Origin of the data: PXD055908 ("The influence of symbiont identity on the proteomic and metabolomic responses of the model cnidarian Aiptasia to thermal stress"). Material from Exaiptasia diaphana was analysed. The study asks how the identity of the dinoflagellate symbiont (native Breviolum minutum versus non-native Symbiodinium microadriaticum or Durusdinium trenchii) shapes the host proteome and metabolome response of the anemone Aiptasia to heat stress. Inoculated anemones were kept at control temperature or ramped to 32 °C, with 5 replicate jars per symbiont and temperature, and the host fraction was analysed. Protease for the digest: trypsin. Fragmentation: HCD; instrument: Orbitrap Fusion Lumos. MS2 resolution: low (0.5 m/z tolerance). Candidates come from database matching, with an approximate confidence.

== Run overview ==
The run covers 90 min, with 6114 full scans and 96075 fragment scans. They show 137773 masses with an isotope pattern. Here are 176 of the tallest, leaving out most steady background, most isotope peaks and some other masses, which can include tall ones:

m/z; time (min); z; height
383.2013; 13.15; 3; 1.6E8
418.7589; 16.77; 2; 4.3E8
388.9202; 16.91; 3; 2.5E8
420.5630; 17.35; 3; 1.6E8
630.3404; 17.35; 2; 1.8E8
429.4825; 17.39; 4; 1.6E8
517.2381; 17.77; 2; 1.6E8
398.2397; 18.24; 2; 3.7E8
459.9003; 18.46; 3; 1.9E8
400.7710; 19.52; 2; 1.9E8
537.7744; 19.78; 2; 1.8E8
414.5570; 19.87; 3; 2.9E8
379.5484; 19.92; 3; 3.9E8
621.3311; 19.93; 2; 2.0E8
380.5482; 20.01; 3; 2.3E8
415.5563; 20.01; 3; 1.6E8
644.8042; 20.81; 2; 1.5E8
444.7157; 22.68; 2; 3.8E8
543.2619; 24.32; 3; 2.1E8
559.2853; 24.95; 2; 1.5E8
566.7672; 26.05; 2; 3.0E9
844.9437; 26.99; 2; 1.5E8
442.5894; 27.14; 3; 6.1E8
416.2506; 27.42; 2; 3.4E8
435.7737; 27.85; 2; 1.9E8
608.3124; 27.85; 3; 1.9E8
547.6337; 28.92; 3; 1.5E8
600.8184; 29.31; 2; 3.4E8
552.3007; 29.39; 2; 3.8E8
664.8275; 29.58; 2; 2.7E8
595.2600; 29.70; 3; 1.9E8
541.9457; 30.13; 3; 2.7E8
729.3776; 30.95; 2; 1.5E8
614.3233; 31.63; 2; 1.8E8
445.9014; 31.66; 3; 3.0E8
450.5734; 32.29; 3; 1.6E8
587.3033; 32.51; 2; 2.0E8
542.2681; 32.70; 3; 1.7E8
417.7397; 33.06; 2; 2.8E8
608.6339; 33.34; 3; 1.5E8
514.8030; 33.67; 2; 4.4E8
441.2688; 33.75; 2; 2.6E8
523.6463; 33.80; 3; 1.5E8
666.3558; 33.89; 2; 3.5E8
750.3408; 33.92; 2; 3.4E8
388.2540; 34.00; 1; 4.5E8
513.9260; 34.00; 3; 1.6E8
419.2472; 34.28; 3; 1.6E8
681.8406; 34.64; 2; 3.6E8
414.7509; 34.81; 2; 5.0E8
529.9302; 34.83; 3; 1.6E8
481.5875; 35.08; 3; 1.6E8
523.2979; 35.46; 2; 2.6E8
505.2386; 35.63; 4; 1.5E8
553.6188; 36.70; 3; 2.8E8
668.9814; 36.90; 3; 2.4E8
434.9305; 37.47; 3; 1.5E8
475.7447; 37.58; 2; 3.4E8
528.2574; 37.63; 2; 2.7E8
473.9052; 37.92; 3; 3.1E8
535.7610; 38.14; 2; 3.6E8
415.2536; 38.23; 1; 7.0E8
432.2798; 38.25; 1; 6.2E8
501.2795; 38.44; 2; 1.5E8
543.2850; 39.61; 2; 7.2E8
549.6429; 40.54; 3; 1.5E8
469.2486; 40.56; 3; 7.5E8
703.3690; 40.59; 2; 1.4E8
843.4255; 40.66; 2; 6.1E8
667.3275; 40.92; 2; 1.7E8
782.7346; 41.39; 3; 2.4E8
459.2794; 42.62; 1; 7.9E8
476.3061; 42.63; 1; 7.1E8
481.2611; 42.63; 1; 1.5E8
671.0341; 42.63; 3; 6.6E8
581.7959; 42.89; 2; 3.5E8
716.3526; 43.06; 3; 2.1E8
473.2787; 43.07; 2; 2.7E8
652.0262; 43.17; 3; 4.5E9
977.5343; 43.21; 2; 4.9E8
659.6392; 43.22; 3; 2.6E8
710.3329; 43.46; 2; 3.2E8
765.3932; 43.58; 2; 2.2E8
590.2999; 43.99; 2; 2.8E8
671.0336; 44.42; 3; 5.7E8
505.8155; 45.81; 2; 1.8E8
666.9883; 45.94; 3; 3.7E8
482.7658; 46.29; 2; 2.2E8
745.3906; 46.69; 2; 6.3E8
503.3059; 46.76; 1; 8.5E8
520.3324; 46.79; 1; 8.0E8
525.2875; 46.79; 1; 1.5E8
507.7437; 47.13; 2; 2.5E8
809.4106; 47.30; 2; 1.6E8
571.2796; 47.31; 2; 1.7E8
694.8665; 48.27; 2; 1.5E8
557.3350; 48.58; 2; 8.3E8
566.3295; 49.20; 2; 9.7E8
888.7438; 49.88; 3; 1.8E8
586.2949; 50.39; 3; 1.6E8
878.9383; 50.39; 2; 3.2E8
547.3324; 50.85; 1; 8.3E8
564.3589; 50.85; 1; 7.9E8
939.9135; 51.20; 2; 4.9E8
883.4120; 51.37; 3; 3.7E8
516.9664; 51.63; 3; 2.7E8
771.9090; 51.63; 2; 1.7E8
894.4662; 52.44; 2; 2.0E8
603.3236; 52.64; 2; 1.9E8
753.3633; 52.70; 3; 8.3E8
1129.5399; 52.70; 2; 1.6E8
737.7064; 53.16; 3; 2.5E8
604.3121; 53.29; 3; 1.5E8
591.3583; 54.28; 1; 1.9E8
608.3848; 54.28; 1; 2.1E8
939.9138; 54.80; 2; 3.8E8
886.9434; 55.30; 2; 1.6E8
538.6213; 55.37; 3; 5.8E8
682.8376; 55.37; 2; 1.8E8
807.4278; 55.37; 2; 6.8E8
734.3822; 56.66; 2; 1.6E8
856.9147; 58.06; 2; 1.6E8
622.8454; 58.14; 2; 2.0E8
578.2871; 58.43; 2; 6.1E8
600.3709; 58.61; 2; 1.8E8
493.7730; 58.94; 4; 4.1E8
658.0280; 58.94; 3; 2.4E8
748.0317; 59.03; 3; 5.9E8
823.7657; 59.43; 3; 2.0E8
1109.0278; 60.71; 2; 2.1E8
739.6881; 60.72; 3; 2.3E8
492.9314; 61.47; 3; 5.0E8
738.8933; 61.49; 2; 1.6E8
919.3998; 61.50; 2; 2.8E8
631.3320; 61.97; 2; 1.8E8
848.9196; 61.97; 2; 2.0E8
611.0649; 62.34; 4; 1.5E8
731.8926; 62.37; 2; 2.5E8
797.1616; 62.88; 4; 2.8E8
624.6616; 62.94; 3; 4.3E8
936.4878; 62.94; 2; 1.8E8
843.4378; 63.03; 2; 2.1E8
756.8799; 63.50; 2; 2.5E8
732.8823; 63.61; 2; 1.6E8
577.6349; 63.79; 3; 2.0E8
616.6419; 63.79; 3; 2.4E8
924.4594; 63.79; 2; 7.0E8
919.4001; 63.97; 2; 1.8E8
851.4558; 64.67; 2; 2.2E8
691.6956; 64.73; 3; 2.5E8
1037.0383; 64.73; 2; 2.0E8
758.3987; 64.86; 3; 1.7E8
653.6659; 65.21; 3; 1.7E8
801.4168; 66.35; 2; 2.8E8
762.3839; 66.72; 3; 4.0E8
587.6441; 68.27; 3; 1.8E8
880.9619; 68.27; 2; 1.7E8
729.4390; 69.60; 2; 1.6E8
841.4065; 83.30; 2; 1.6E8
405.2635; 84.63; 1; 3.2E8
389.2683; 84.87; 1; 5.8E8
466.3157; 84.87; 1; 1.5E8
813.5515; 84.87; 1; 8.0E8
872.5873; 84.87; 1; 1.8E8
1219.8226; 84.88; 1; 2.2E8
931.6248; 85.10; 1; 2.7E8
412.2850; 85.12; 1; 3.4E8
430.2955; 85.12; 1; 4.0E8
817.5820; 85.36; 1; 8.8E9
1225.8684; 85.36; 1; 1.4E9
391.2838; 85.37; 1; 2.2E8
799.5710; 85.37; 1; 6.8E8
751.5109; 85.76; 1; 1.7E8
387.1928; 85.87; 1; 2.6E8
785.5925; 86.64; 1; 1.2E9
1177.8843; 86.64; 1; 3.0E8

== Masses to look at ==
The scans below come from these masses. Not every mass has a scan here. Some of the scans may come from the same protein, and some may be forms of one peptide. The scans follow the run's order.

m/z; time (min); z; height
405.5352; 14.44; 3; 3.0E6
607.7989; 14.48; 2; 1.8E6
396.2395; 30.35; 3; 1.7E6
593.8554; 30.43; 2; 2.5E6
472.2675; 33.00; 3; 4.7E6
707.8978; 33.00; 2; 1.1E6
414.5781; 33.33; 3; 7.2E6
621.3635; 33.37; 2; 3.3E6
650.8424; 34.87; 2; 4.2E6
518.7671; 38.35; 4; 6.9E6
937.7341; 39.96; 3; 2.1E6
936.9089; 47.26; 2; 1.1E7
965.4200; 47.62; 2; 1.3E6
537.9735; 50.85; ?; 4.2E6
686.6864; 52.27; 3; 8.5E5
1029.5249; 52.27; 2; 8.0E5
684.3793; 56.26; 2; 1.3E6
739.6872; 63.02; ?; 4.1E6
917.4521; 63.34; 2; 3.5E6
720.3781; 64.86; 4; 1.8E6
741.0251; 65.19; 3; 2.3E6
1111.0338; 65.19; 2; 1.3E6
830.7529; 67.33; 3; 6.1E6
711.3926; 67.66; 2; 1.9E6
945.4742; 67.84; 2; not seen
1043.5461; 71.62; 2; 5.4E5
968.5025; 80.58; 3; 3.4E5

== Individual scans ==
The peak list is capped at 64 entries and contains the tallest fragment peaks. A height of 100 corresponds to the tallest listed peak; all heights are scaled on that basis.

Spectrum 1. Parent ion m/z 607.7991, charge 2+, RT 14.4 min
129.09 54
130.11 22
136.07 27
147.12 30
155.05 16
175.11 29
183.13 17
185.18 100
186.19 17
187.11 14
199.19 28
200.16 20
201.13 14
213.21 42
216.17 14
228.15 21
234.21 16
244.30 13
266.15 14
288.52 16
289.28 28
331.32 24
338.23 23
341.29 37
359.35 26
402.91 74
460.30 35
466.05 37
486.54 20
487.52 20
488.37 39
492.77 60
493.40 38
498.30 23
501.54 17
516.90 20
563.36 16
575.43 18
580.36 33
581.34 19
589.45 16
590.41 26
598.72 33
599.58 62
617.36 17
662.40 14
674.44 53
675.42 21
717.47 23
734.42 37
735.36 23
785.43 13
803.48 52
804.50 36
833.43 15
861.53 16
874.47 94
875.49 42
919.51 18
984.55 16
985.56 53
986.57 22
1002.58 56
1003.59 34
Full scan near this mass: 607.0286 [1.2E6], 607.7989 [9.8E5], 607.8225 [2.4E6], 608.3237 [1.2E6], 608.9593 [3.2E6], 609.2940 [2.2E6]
Hits: {"[-17.0265]-QALDSHNKYR": "99%"}
From: SCP domain-containing protein (A0A913YWY9)
Explained peaks: 175.11: y1 +R, 338.23: y2 +Y, 466.05: y3 +K, 580.36: y4 +N, 717.47: y5 +H, 359.35: y5++, 402.91: y6++ +S, 919.51: y7 +D, 460.30: y7++, 516.90: y8++ +L, 183.13: b2 +[-17.0265]-QA, 498.30: b5 +LDS, 563.36: y4-NH3, 617.36: b6-H2O, 155.05: a2, 598.72: precursor-H2O++, 136.07: immonium Y

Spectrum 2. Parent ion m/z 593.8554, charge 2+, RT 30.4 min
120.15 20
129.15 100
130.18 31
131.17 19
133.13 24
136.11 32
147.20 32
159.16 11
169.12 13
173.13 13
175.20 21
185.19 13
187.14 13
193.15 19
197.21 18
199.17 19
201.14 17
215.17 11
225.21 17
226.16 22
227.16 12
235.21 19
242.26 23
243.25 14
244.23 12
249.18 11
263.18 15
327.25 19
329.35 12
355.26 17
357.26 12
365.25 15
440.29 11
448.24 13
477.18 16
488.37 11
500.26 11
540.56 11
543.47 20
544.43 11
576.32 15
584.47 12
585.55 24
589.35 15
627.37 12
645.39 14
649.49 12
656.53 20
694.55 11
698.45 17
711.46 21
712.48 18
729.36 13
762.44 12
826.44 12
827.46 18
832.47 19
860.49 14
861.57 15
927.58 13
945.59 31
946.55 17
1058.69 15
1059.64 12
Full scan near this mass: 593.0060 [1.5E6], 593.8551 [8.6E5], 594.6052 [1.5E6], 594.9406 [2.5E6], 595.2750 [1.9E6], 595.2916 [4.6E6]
Hits: {"KLINEIDTIK": "99%"}
From: BRO1 domain-containing protein (A0A913YFW3)
Explained peaks: 147.20: y1 +K, 589.35: y5, 832.47: y7 +NE, 945.59: y8 +I, 1058.69: y9 +L, 242.26: b2 +KL, 355.26: b3 +I, 711.46: b6 +NEI, 826.44: b7 +D, 927.58: b8 +T, 129.15: y1-H2O, 225.21: b2-NH3, 327.25: a3, 946.55: y8 iso1, 1059.64: y9 iso1

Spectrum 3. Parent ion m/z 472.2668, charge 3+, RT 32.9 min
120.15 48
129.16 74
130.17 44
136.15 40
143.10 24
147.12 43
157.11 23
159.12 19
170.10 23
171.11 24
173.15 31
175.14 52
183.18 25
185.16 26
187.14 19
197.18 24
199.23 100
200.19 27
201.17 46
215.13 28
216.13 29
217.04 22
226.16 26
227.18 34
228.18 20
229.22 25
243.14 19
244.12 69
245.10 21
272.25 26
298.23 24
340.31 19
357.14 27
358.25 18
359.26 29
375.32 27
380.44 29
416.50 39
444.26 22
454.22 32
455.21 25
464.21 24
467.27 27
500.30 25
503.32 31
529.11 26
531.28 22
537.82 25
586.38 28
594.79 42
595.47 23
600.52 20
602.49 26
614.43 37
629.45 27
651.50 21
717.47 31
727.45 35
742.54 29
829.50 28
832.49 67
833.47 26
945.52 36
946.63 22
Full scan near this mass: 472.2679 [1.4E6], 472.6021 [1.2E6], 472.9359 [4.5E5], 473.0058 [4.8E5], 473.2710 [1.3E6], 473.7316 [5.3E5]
Hits: {"LINEIDTIKAER": "99%"}
From: BRO1 domain-containing protein (A0A913YFW3)
Explained peaks: 175.14: y1 +R, 375.32: y3 +AE, 503.32: y4 +K, 717.47: y6 +TI, 359.26: y6++, 832.49: y7 +D, 416.50: y7++, 945.52: y8 +I, 537.82: y9++ +E, 594.79: y10++ +N, 651.50: y11++ +I, 227.18: b2 +LI, 157.11: y1-H2O, 199.23: a2, 833.47: y7 iso1, 946.63: y8 iso1

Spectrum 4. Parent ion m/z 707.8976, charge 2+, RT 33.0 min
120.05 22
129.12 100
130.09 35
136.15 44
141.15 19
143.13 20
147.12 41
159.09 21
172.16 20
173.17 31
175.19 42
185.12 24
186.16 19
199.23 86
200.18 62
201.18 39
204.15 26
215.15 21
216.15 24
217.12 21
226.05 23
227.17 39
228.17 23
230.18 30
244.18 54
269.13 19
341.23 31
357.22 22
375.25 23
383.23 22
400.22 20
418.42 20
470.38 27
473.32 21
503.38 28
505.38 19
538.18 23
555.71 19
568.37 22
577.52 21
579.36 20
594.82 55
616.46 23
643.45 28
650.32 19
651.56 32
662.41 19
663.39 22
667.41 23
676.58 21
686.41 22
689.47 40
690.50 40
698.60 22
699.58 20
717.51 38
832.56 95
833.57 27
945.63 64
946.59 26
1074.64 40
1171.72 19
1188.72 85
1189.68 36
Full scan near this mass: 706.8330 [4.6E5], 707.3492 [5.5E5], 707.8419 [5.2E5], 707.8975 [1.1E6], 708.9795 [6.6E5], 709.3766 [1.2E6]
The same neutral mass as scan 3, at another charge and at about the same time. The peaks in common include scan 3's y1, y3, y4, y6, y7, y8, y10++ and y11++.
Hits: {"LINEIDTIKAER": "99%"}
From: BRO1 domain-containing protein (A0A913YFW3)
Explained peaks: 175.19: y1 +R, 375.25: y3 +AE, 503.38: y4 +K, 616.46: y5 +I, 717.51: y6 +T, 832.56: y7 +D, 945.63: y8 +I, 473.32: y8++, 1074.64: y9 +E, 1188.72: y10 +N, 594.82: y10++, 651.56: y11++ +I, 227.17: b2 +LI, 341.23: b3 +N, 470.38: b4 +E, 357.22: y3-H2O, 1171.72: y10-NH3, 199.23: a2, 833.57: y7 iso1, 946.59: y8 iso1, 1189.68: y10 iso1

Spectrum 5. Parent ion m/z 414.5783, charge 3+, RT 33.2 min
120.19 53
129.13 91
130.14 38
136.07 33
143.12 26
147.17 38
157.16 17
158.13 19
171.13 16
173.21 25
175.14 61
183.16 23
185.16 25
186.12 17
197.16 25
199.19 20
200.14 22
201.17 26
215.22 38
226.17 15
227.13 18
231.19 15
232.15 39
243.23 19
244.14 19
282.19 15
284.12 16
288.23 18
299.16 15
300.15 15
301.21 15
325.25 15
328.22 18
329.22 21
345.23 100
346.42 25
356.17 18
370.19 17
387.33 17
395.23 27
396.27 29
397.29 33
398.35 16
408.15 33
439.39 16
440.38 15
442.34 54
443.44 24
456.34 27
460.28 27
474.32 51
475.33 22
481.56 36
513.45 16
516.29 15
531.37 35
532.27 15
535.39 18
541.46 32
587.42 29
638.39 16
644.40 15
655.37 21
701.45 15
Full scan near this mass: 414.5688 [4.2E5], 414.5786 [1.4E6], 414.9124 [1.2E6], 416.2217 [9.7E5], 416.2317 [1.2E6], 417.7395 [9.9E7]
Hits: {"KAEIVNLEIGR": "99%"}
From: BRO1 domain-containing protein (A0A913YFW3)
Explained peaks: 175.14: y1 +R, 232.15: y2 +G, 345.23: y3 +I, 474.32: y4 +E, 587.42: y5 +L, 701.45: y6 +N, 200.14: b2 +KA, 329.22: b3 +E, 442.34: b4 +I, 541.46: b5 +V, 655.37: b6 +N, 157.16: y1-H2O, 158.13: y1-NH3, 456.34: y4-H2O, 183.16: b2-NH3, 328.22: b6++ or y3-NH3, 475.33: y4 iso1

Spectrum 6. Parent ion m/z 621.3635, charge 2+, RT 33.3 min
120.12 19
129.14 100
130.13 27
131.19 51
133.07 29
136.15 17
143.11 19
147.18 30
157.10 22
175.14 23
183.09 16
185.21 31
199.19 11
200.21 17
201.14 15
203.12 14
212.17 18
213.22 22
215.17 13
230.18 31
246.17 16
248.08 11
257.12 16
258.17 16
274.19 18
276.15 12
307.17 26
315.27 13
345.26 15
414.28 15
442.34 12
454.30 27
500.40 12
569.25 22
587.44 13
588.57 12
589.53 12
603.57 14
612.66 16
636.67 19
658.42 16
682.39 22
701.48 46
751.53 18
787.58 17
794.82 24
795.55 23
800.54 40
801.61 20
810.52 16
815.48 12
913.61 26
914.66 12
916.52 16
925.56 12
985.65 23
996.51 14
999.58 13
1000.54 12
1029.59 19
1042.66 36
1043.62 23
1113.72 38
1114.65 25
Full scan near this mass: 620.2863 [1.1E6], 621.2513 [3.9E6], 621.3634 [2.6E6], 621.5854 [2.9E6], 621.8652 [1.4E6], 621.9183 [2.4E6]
Same neutral mass as scan 5, at another charge and at about the same time. Shared peaks include scan 5's b2, b4, y1, y3, y5 and y6.
Hits: {"KAEIVNLEIGR": "99%"}
From: BRO1 domain-containing protein (A0A913YFW3)
Explained peaks: 175.14: y1 +R, 345.26: y3 +IG, 587.44: y5 +LE, 701.48: y6 +N, 800.54: y7 +V, 913.61: y8 +I, 1042.66: y9 +E, 1113.72: y10 +A, 200.21: b2 +KA, 442.34: b4 +EI, 157.10: y1-H2O, 215.17: y2-NH3, 183.09: b2-NH3, 751.53: b7-NH3, 414.28: a4, 612.66: precursor-H2O++, 801.61: y7 iso1, 914.66: y8 iso1, 1043.62: y9 iso1, 1114.65: y10 iso1

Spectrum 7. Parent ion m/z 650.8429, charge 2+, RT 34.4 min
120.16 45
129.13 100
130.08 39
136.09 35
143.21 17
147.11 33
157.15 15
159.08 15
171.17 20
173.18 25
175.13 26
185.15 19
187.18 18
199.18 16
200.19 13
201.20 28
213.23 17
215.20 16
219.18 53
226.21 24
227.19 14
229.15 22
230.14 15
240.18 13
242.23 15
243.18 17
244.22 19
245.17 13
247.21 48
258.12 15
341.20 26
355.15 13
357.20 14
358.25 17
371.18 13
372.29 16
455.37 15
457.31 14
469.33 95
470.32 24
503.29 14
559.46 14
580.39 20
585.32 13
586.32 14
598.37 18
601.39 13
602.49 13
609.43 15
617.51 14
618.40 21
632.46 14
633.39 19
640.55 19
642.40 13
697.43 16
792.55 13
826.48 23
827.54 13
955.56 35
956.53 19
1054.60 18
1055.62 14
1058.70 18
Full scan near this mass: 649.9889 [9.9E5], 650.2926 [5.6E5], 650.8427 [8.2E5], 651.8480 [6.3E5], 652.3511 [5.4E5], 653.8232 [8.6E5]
Hits: {"VFVEEVEPPQK": "99%"}
From: CTHRC1 C-terminal domain-containing protein (A0A913WUT1)
Explained peaks: 147.11: y1 +K, 372.29: y3 +PQ, 469.33: y4 +P, 598.37: y5 +E, 697.43: y6 +V, 826.48: y7 +E, 955.56: y8 +E, 1054.60: y9 +V, 601.39: y10++ +F, 247.21: b2 +VF, 129.13: y1-H2O, 580.39: y5-H2O, 229.15: b2-H2O, 457.31: b4-H2O, 586.32: b5-H2O, 219.18: a2, 120.16: immonium F, 470.32: y4 iso1, 827.54: y7 iso1, 956.53: y8 iso1, 1055.62: y9 iso1

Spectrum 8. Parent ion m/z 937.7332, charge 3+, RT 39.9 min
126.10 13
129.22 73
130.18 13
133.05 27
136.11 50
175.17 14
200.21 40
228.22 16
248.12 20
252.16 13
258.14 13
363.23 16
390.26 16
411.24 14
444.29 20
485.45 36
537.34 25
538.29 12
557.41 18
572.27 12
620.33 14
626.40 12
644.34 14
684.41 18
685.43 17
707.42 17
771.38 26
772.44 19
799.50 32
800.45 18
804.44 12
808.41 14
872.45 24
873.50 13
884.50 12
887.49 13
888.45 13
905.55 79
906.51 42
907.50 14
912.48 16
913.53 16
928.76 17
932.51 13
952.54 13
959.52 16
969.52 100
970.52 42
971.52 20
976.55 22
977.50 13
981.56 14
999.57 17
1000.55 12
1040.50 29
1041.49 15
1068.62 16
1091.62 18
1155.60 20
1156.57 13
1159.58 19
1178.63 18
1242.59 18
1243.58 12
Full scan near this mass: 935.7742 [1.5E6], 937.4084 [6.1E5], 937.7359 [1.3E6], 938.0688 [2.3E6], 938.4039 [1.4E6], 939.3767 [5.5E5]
Hits: {"NLKPSGSDLSC[+57.0215]YSC[+57.0215]SDAPTSM[+15.9949]FNEK": "99%"}
From: Uncharacterized protein (A0A913XNT0)
Explained peaks: 390.26: y3 +NEK, 537.34: y4 +F, 771.38: y6 +SM[+15.9949], 872.45: y7 +T, 969.52: y8 +P, 485.45: y8++, 1040.50: y9 +A, 1155.60: y10 +D, 1242.59: y11 +S, 228.22: b2 +NL, 799.50: b8, 912.48: b9 +L, 999.57: b10 +S, 1159.58: b11 +C[+57.0215], 129.22: y1-H2O, 981.56: b10-H2O, 200.21: a2, 884.50: a9, 684.41: y5 or b7, 136.11: immonium Y, 538.29: y4 iso1, 800.45: b8 iso1, 873.50: y7 iso1, 1000.55: b10 iso1, 1041.49: y9 iso1, 1156.57: y10 iso1, 1243.58: y11 iso1

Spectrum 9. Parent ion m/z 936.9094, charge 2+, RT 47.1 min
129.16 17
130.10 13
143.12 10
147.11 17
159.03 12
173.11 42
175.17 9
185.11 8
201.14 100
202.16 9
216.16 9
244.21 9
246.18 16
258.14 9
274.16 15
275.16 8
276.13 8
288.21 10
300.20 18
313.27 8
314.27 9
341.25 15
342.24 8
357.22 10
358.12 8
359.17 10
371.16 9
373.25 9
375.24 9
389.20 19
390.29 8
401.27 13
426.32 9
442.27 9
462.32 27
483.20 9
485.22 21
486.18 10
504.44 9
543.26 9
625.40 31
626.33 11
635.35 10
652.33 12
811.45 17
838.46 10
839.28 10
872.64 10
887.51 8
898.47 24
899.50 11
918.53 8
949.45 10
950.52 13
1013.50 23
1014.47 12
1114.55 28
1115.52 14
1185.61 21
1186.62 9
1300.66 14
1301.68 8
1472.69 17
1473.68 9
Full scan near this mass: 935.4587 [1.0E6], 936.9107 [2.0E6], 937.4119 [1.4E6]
Hits: {"AEVTGDDATDSWYSEVK": "99%"}
From: SCP domain-containing protein (A0A913YWY9)
Explained peaks: 147.11: y1 +K, 246.18: y2 +V, 375.24: y3 +E, 462.32: y4 +S, 625.40: y5 +Y, 811.45: y6 +W, 898.47: y7 +S, 1013.50: y8 +D, 1114.55: y9 +T, 1185.61: y10 +A, 1300.66: y11 +D, 1472.69: y13 +GD, 201.14: b2 +AE, 300.20: b3 +V, 401.27: b4 +T, 129.16: y1-H2O, 357.22: y3-H2O, 173.11: a2, 373.25: a4, 159.03: immonium W, 626.33: y5 iso1, 899.50: y7 iso1, 1014.47: y8 iso1, 1115.52: y9 iso1, 1186.62: y10 iso1, 1301.68: y11 iso1, 1473.68: y13 iso1

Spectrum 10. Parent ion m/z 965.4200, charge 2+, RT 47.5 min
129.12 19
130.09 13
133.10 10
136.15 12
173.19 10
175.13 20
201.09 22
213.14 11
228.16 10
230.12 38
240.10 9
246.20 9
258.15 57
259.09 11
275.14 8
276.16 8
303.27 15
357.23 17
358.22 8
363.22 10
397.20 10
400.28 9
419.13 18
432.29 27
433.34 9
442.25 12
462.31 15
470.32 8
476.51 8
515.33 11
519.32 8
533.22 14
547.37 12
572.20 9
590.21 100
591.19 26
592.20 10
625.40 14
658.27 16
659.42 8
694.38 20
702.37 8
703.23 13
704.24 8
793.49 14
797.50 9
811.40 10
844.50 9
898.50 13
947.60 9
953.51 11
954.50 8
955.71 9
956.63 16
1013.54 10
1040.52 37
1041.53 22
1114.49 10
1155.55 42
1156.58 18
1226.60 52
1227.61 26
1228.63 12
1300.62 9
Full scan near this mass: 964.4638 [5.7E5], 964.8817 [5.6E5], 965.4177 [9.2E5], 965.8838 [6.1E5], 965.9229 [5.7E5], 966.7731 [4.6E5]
Compared with scan 9, this peptide measures about 57.02 Da heavier. Shared peaks include that scan's y2, y4, y5, y6, y7, y8, y9 and y11. Shifted by that mass: scan 9's b2 to 258.15, b3 to 357.23.
Hits: {"[+57.0215]-AEVTGDDATDSWYSEVK": "85%"}
From: SCP domain-containing protein (A0A913YWY9)
Explained peaks: 246.20: y2 +VK, 462.31: y4 +SE, 625.40: y5 +Y, 811.40: y6 +W, 898.50: y7 +S, 1013.54: y8 +D, 1114.49: y9 +T, 1300.62: y11 +DA, 129.12: b1 +[+57.0215]-A, 258.15: b2 +E, 357.23: b3 +V, 515.33: b5 +TG, 228.16: y2-H2O, 240.10: b2-H2O, 230.12: a2, 956.63: precursor-H2O++, 136.15: immonium Y

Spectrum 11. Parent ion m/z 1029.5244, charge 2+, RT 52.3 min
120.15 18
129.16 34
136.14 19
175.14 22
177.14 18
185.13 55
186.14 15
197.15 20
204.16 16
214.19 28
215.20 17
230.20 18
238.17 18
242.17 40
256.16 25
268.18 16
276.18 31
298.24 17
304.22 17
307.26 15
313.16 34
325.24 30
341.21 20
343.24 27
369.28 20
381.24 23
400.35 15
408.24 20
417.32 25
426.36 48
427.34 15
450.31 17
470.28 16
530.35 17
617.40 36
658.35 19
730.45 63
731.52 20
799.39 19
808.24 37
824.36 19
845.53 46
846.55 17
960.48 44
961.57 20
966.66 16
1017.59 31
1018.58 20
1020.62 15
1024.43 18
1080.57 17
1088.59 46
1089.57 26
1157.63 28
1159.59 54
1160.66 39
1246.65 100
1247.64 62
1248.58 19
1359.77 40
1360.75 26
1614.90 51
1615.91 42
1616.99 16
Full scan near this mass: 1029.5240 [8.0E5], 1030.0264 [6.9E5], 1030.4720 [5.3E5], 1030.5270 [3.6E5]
Hits: {"GALTTPSALSAQDDLSLNQR": "99%"}
From: Isocitrate dehydrogenase [NAD] subunit, mitochondrial (A0A913XSB1)
Explained peaks: 175.14: y1 +R, 417.32: y3 +NQ, 530.35: y4 +L, 617.40: y5 +S, 730.45: y6 +L, 845.53: y7 +D, 960.48: y8 +D, 1088.59: y9 +Q, 1159.59: y10 +A, 1246.65: y11 +S, 1359.77: y12 +L, 1614.90: y15 +PSA, 808.24: y15++, 129.16: b2 +GA, 242.17: b3 +L, 343.24: b4 +T, 325.24: b4-H2O, 426.36: b5-H2O, 1080.57: b12-H2O, 214.19: a3, 1020.62: precursor-H2O++, 427.34: b5-H2O iso1, 731.52: y6 iso1, 846.55: y7 iso1, 961.57: y8 iso1, 1089.57: y9 iso1, 1160.66: y10 iso1, 1247.64: y11 iso1, 1360.75: y12 iso1, 1615.91: y15 iso1

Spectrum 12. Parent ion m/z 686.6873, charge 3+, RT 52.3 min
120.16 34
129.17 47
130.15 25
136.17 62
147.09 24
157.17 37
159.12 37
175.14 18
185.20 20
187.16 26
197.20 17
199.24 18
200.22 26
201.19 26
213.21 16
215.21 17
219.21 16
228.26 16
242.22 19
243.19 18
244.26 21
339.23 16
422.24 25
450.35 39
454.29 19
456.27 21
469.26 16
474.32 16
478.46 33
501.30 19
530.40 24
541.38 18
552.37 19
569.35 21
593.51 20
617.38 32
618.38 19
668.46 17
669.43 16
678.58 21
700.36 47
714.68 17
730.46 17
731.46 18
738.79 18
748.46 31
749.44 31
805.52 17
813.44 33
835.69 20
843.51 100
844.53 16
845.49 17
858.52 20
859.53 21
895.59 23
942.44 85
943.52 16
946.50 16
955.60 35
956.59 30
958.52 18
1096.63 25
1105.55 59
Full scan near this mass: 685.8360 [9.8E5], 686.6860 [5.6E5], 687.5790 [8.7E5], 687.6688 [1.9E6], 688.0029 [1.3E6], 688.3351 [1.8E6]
The same neutral mass as scan 11, at another charge and at about the same time. The peaks in common include that scan's b2, b3, y1, y4, y5, y6 and y7.
Hits: {"GALTTPSALSAQDDLSLNQR": "90%"}
From: Isocitrate dehydrogenase [NAD] subunit, mitochondrial (A0A913XSB1)
Explained peaks: 175.14: y1 +R, 530.40: y4 +LNQ, 617.38: y5 +S, 730.46: y6 +L, 845.49: y7 +D, 858.52: y16++, 129.17: b2 +GA, 242.22: b3 +L, 541.38: b6 +TTP, 450.35: b10++, 942.44: b19++, 157.17: y1-H2O

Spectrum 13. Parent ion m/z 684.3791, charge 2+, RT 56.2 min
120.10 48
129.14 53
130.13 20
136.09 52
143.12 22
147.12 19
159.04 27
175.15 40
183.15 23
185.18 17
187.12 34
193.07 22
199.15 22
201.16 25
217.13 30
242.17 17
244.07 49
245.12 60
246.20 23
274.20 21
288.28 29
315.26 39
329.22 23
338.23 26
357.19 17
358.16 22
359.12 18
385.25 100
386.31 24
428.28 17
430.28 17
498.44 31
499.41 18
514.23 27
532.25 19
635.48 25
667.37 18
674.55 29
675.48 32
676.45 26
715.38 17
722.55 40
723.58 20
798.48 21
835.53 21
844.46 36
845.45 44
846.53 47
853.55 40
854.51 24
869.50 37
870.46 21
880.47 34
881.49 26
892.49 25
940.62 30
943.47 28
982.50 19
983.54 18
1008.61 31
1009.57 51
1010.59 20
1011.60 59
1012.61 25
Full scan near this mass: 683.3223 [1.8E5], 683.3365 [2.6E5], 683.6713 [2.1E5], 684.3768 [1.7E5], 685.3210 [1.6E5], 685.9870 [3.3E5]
Hits: {"DAGIAAAAILADPAK": "99%"}
From: NmrA-like family domain-containing protein 1 (A0A913XKA7)
Explained peaks: 147.12: y1 +K, 315.26: y3 +PA, 430.28: y4 +D, 798.48: y8, 869.50: y9 +A, 940.62: y10 +A, 1011.60: y11 +A, 187.12: b2 +DA, 244.07: b3 +G, 357.19: b4 +I, 428.28: b5 +A, 129.14: y1-H2O, 201.16: y2-NH3, 159.04: a2, 329.22: a4, 675.48: precursor-H2O++, 870.46: y9 iso1, 1012.61: y11 iso1

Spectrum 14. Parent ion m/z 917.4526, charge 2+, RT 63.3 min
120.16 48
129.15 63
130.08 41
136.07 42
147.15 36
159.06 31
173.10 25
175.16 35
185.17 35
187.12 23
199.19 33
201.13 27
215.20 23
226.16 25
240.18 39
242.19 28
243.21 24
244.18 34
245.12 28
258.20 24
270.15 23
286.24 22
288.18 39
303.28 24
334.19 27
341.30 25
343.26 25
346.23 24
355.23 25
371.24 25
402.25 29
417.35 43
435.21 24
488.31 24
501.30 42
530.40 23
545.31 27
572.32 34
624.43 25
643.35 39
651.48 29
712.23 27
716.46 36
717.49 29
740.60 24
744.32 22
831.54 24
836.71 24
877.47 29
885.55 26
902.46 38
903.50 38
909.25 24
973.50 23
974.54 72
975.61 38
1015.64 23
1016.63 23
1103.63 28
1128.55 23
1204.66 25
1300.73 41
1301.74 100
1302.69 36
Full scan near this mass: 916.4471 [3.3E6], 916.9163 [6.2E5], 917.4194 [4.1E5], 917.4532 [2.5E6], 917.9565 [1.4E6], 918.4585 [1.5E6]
Hits: {"VTGM[+15.9949]EPTSLADWINGVK": "99%"}
From: NmrA-like family domain-containing protein 1 (A0A913XKA7)
Explained peaks: 147.15: y1 +K, 303.28: y3 +GV, 417.35: y4 +N, 530.40: y5 +I, 716.46: y6 +W, 831.54: y7 +D, 902.46: y8 +A, 1015.64: y9 +L, 1300.73: y12 +PTS, 201.13: b2 +VT, 258.20: b3 +G, 129.15: y1-H2O, 286.24: y3-NH3, 885.55: y8-NH3, 240.18: b3-H2O, 173.10: a2, 159.06: immonium W

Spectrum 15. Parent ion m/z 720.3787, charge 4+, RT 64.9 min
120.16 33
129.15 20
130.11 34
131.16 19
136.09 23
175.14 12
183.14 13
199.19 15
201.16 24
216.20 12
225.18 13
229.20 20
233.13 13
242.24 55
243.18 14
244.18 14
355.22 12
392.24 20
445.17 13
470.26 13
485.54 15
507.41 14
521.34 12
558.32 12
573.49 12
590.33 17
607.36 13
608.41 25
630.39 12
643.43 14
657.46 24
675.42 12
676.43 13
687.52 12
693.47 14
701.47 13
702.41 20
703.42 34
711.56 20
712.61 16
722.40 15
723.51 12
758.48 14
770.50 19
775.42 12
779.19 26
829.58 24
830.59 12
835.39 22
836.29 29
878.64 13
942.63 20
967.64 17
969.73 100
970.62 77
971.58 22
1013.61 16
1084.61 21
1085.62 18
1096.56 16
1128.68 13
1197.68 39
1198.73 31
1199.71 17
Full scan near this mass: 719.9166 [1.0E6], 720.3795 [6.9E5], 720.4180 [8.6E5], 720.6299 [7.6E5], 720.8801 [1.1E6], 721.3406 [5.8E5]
Hits: {"FIKNTFSEEILNENADAIADLNKLR": "99%"}
From: BRO1 domain-containing protein (A0A913YFW3)
Explained peaks: 175.14: y1 +R, 643.43: y5, 758.48: y6 +D, 829.58: y7 +A, 942.63: y8 +I, 1013.61: y9 +A, 507.41: y9++, 1128.68: y10 +D, 657.46: y12++ +NA, 779.19: y14++ +NE, 835.39: y15++ +L, 967.64: b8, 1096.56: b9 +E, 233.13: a2, 120.16: immonium F, 830.59: y7 iso1

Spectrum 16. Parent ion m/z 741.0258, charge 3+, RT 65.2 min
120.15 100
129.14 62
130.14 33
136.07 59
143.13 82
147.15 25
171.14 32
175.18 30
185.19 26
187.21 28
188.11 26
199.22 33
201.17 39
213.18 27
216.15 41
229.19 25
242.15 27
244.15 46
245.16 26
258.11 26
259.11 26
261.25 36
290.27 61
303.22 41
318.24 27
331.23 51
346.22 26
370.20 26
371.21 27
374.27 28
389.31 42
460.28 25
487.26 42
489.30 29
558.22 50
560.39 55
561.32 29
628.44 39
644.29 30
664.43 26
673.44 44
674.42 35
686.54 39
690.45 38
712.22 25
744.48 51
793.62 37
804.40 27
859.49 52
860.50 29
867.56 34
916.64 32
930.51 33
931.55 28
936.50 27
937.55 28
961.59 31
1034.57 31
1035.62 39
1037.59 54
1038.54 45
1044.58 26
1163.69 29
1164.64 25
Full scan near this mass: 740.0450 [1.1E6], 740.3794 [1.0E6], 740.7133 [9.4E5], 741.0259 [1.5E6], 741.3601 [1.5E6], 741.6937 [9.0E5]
Hits: {"NTFSEEILNENADAIADLNK": "99%"}
From: BRO1 domain-containing protein (A0A913YFW3)
Explained peaks: 147.15: y1 +K, 261.25: y2 +N, 374.27: y3 +L, 489.30: y4 +D, 560.39: y5 +A, 673.44: y6 +I, 744.48: y7 +A, 859.49: y8 +D, 930.51: y9 +A, 1044.58: y10 +N, 644.29: y12++ +NE, 216.15: b2 +NT, 129.14: y1-H2O, 346.22: b3-NH3, 804.40: b7-NH3, 120.15: immonium F, 860.50: y8 iso1

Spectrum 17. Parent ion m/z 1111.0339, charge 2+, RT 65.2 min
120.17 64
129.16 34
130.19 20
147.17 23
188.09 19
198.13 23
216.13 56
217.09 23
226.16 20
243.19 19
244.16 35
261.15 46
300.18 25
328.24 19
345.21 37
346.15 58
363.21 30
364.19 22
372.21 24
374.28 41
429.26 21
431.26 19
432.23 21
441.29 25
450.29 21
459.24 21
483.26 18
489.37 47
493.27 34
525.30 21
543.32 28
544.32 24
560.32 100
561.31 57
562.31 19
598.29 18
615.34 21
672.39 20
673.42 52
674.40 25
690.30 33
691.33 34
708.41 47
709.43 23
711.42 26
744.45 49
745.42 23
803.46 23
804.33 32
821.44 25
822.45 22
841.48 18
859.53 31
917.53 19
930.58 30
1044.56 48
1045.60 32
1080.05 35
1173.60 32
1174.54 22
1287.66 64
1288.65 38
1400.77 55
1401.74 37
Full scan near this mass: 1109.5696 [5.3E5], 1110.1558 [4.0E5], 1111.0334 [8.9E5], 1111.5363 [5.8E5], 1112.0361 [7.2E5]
Same neutral mass as scan 16, in a different charge state and at about the same time. The peaks in common include scan 16's y3, y4, y5, y6, y7, y8, y9 and y10.
Hits: {"NTFSEEILNENADAIADLNK": "99%"}
From: BRO1 domain-containing protein (A0A913YFW3)
Explained peaks: 147.17: y1 +K, 261.15: y2 +N, 374.28: y3 +L, 489.37: y4 +D, 560.32: y5 +A, 673.42: y6 +I, 744.45: y7 +A, 859.53: y8 +D, 930.58: y9 +A, 1044.56: y10 +N, 1173.60: y11 +E, 1287.66: y12 +N, 1400.77: y13 +L, 216.13: b2 +NT, 363.21: b3 +F, 450.29: b4 +S, 708.41: b6 +EE, 821.44: b7 +I, 129.16: y1-H2O, 243.19: y2-H2O, 543.32: y5-NH3, 841.48: y8-H2O, 198.13: b2-H2O, 345.21: b3-H2O, 346.15: b3-NH3, 432.23: b4-H2O, 690.30: b6-H2O, 691.33: b6-NH3, 803.46: b7-H2O, 804.33: b7-NH3, 917.53: b8-NH3, 188.09: a2, 120.17: immonium F, 674.40: y6 iso1, 709.43: b6 iso1, 745.42: y7 iso1, 1045.60: y10 iso1, 1174.54: y11 iso1, 1288.65: y12 iso1, 1401.74: y13 iso1

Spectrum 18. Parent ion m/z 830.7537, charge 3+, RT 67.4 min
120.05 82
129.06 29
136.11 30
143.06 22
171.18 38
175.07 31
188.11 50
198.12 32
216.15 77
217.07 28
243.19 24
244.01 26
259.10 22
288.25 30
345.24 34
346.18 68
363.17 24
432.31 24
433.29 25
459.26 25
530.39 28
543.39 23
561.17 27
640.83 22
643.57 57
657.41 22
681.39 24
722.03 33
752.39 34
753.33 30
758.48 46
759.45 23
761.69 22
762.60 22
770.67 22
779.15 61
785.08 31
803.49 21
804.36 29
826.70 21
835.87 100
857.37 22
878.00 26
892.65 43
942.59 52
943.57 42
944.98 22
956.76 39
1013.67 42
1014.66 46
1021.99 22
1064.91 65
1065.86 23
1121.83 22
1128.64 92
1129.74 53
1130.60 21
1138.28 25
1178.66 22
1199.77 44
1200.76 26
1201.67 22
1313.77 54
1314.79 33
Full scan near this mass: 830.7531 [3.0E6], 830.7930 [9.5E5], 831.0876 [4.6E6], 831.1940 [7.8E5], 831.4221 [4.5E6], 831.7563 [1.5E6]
Compared with scan 16, this peptide measures about 269.18 Da heavier. The peaks in common include scan 16's b2. Shifted by that mass: scan 16's y2 to 530.39 (y4 here), y3 to 643.57 (y5 here), y4 to 758.48 (y6 here), y6 to 942.59 (y8 here), y7 to 1013.67 (y9 here).
Hits: {"NTFSEEILNENADAIADLNKLR": "99%"}
From: BRO1 domain-containing protein (A0A913YFW3)
Explained peaks: 175.07: y1 +R, 288.25: y2 +L, 530.39: y4 +NK, 643.57: y5 +L, 758.48: y6 +D, 942.59: y8 +IA, 1013.67: y9 +A, 1128.64: y10 +D, 1199.77: y11 +A, 1313.77: y12 +N, 657.41: y12++, 722.03: y13++ +E, 779.15: y14++ +N, 835.87: y15++ +L, 956.76: y17++ +EI, 681.39: y18+++ +E, 1064.91: y19++ +S, 1138.28: y20++ +F, 216.15: b2 +NT, 363.17: b3 +F, 826.70: y15-H2O++, 198.12: b2-H2O, 345.24: b3-H2O, 346.18: b3-NH3, 432.31: b4-H2O, 803.49: b7-H2O, 804.36: b7-NH3, 188.11: a2, 120.05: immonium F, 759.45: y6 iso1, 1129.74: y10 iso1, 1200.76: y11 iso1, 1314.79: y12 iso1

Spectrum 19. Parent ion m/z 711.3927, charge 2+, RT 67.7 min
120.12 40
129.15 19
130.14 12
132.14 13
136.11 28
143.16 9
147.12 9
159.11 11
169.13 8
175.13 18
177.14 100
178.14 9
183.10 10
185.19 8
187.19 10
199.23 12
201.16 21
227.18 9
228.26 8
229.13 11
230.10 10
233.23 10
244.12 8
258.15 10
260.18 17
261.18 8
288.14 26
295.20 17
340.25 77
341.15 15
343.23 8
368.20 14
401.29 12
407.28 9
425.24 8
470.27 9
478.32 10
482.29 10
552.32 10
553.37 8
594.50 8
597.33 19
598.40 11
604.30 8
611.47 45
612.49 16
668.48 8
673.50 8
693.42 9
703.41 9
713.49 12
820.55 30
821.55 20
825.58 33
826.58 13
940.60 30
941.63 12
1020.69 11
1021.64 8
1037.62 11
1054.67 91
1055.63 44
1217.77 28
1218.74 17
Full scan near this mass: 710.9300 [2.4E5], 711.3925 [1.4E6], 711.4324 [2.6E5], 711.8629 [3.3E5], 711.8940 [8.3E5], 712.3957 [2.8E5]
Hits: {"[+57.0215]-FYNDLTPILLR": "85%"}
From: BRO1 domain-containing protein (A0A913YFW3)
Explained peaks: 175.13: y1 +R, 288.14: y2 +L, 401.29: y3 +L, 611.47: y5 +PI, 825.58: y7 +LT, 940.60: y8 +D, 1054.67: y9 +N, 1217.77: y10 +Y, 368.20: b2 +[+57.0215]-FY, 482.29: b3 +N, 597.33: b4 +D, 594.50: y5-NH3, 1037.62: y9-NH3, 693.42: b5-NH3, 177.14: a1, 340.25: a2, 120.12: immonium F, 136.11: immonium Y, 612.49: y5 iso1, 826.58: y7 iso1, 941.63: y8 iso1, 1055.63: y9 iso1, 1218.74: y10 iso1

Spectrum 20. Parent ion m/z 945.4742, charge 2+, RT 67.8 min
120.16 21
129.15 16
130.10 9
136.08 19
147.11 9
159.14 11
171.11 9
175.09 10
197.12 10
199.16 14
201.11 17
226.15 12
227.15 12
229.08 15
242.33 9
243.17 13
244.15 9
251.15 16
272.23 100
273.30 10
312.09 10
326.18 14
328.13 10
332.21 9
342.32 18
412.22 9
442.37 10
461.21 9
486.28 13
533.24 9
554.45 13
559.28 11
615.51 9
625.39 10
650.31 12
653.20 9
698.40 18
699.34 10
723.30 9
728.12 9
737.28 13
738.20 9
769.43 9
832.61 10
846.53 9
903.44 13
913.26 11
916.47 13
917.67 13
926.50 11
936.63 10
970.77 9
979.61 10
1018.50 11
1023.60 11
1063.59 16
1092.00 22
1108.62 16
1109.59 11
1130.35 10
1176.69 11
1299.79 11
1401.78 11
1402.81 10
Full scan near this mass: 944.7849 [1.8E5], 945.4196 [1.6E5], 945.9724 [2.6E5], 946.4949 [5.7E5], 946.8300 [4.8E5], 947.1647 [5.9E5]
Hits: {"LLDM[+15.9949]PQLFFAPDVDPR": "99%"}
From: SWI/SNF complex subunit SMARCC2 (A0A913YAN3)
Explained peaks: 175.09: y1 +R, 272.23: y2 +P, 486.28: y4 +VD, 698.40: y6 +PD, 769.43: y7 +A, 916.47: y8 +F, 1063.59: y9 +F, 1176.69: y10 +L, 1401.78: y12 +PQ, 832.61: y14++ +DM[+15.9949], 227.15: b2 +LL, 342.32: b3 +D, 199.16: a2, 461.21: a4, 936.63: precursor-H2O++, 120.16: immonium F, 699.34: y6 iso1, 1402.81: y12 iso1

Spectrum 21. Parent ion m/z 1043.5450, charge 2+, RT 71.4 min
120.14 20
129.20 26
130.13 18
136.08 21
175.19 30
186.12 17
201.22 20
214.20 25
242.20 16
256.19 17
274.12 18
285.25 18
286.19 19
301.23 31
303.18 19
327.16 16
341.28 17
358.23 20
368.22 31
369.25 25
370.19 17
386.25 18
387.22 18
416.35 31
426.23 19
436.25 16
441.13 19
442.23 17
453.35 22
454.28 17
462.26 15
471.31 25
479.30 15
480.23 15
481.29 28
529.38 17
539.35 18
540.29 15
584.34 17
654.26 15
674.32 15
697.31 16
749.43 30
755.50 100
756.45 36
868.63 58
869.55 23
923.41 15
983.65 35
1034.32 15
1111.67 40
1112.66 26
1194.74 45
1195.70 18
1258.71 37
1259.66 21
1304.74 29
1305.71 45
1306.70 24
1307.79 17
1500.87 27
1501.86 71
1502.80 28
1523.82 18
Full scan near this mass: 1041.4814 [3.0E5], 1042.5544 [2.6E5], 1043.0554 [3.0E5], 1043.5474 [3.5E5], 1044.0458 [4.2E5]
Hits: {"GGVATIDTLM[+15.9949]QDLPELLQR": "99%"}
From: BRO1 domain-containing protein (A0A913YFW3)
Explained peaks: 175.19: y1 +R, 303.18: y2 +Q, 416.35: y3 +L, 529.38: y4 +L, 755.50: y6 +PE, 868.63: y7 +L, 983.65: y8 +D, 1111.67: y9 +Q, 1258.71: y10 +M[+15.9949], 214.20: b3 +GGV, 285.25: b4 +A, 386.25: b5 +T, 286.19: y2-NH3, 368.22: b5-H2O, 481.29: b6-H2O, 186.12: a3, 358.23: a5, 471.31: a6, 756.45: y6 iso1, 869.55: y7 iso1, 1112.66: y9 iso1, 1259.66: y10 iso1

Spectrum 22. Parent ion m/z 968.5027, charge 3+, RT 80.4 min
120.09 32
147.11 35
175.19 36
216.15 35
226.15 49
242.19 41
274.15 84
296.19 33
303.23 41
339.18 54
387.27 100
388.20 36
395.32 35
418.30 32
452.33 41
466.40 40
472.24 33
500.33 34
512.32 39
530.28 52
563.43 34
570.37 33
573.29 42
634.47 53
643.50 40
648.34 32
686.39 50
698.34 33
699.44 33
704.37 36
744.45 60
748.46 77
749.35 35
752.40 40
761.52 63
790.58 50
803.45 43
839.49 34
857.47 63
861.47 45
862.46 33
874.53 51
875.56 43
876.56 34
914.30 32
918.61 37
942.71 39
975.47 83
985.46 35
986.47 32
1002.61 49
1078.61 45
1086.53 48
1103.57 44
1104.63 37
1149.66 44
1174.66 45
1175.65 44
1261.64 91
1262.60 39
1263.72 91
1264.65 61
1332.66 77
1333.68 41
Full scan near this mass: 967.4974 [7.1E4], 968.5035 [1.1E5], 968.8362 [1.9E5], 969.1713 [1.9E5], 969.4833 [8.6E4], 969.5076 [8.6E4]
Hits: {"IC[+57.0215]LLFNIGALQSQIASAQNLNSEDGVK": "99%"}
From: BRO1 domain-containing protein (A0A913YFW3)
Explained peaks: 147.11: y1 +K, 303.23: y3 +GV, 418.30: y4 +D, 634.47: y6 +SE, 748.46: y7 +N, 861.47: y8 +L, 975.47: y9 +N, 1103.57: y10 +Q, 1174.66: y11 +A, 1261.64: y12 +S, 1332.66: y13 +A, 274.15: b2 +IC[+57.0215], 387.27: b3 +L, 500.33: b4 +L, 761.52: b6 +FN, 874.53: b7 +I, 1002.61: b9 +GA, 1078.61: b20++, 120.09: immonium F, 388.20: b3 iso1, 749.35: y7 iso1, 1104.63: y10 iso1, 1262.60: y12 iso1, 1333.68: y13 iso1

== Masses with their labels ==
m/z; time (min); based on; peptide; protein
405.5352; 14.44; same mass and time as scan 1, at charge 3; [-17.0265]-QALDSHNKYR; SCP domain-containing protein (A0A913YWY9)
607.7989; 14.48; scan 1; [-17.0265]-QALDSHNKYR; SCP domain-containing protein (A0A913YWY9)
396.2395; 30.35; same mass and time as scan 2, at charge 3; KLINEIDTIK; BRO1 domain-containing protein (A0A913YFW3)
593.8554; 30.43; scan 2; KLINEIDTIK; BRO1 domain-containing protein (A0A913YFW3)
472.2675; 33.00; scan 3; LINEIDTIKAER; BRO1 domain-containing protein (A0A913YFW3)
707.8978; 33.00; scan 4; LINEIDTIKAER; BRO1 domain-containing protein (A0A913YFW3)
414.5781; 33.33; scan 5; KAEIVNLEIGR; BRO1 domain-containing protein (A0A913YFW3)
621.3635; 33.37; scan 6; KAEIVNLEIGR; BRO1 domain-containing protein (A0A913YFW3)
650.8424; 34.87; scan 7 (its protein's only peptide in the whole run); VFVEEVEPPQK; CTHRC1 C-terminal domain-containing protein (A0A913WUT1) (rests on one peptide)
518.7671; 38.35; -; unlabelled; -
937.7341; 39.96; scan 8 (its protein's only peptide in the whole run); NLKPSGSDLSC[+57.0215]YSC[+57.0215]SDAPTSM[+15.9949]FNEK; Uncharacterized protein (A0A913XNT0) (rests on one peptide)
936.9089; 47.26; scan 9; AEVTGDDATDSWYSEVK; SCP domain-containing protein (A0A913YWY9)
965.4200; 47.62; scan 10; [+57.0215]-AEVTGDDATDSWYSEVK; SCP domain-containing protein (A0A913YWY9)
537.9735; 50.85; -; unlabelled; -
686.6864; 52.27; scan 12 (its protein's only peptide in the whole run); GALTTPSALSAQDDLSLNQR; Isocitrate dehydrogenase [NAD] subunit, mitochondrial (A0A913XSB1) (rests on one peptide)
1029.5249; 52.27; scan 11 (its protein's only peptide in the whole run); GALTTPSALSAQDDLSLNQR; Isocitrate dehydrogenase [NAD] subunit, mitochondrial (A0A913XSB1) (rests on one peptide)
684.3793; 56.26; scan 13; DAGIAAAAILADPAK; NmrA-like family domain-containing protein 1 (A0A913XKA7)
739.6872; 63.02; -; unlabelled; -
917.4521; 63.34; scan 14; VTGM[+15.9949]EPTSLADWINGVK; NmrA-like family domain-containing protein 1 (A0A913XKA7)
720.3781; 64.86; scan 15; FIKNTFSEEILNENADAIADLNKLR; BRO1 domain-containing protein (A0A913YFW3)
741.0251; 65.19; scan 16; NTFSEEILNENADAIADLNK; BRO1 domain-containing protein (A0A913YFW3)
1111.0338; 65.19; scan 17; NTFSEEILNENADAIADLNK; BRO1 domain-containing protein (A0A913YFW3)
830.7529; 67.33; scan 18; NTFSEEILNENADAIADLNKLR; BRO1 domain-containing protein (A0A913YFW3)
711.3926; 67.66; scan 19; [+57.0215]-FYNDLTPILLR; BRO1 domain-containing protein (A0A913YFW3)
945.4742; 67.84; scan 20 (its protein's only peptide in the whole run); LLDM[+15.9949]PQLFFAPDVDPR; SWI/SNF complex subunit SMARCC2 (A0A913YAN3) (rests on one peptide)
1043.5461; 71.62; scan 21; GGVATIDTLM[+15.9949]QDLPELLQR; BRO1 domain-containing protein (A0A913YFW3)
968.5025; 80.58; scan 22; IC[+57.0215]LLFNIGALQSQIASAQNLNSEDGVK; BRO1 domain-containing protein (A0A913YFW3)

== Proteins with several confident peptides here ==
- Scans 1, 9 and 10: 2 peptides of SCP domain-containing protein (A0A913YWY9). These scans cover residues 74-83 and 136-152 of its 214 residues.
- Scans 2, 3, 4, 5, 6, 15, 16, 17, 18, 19, 21 and 22: 9 peptides of BRO1 domain-containing protein (A0A913YFW3). These scans cover residues 24-48, 118-144, 301-311, 355-373, 416-428 and 539-549 of its 696 residues.
- Scans 13 and 14: 2 peptides of NmrA-like family domain-containing protein 1 (A0A913XKA7). These scans cover residues 181-195 and 277-293 of its 297 residues.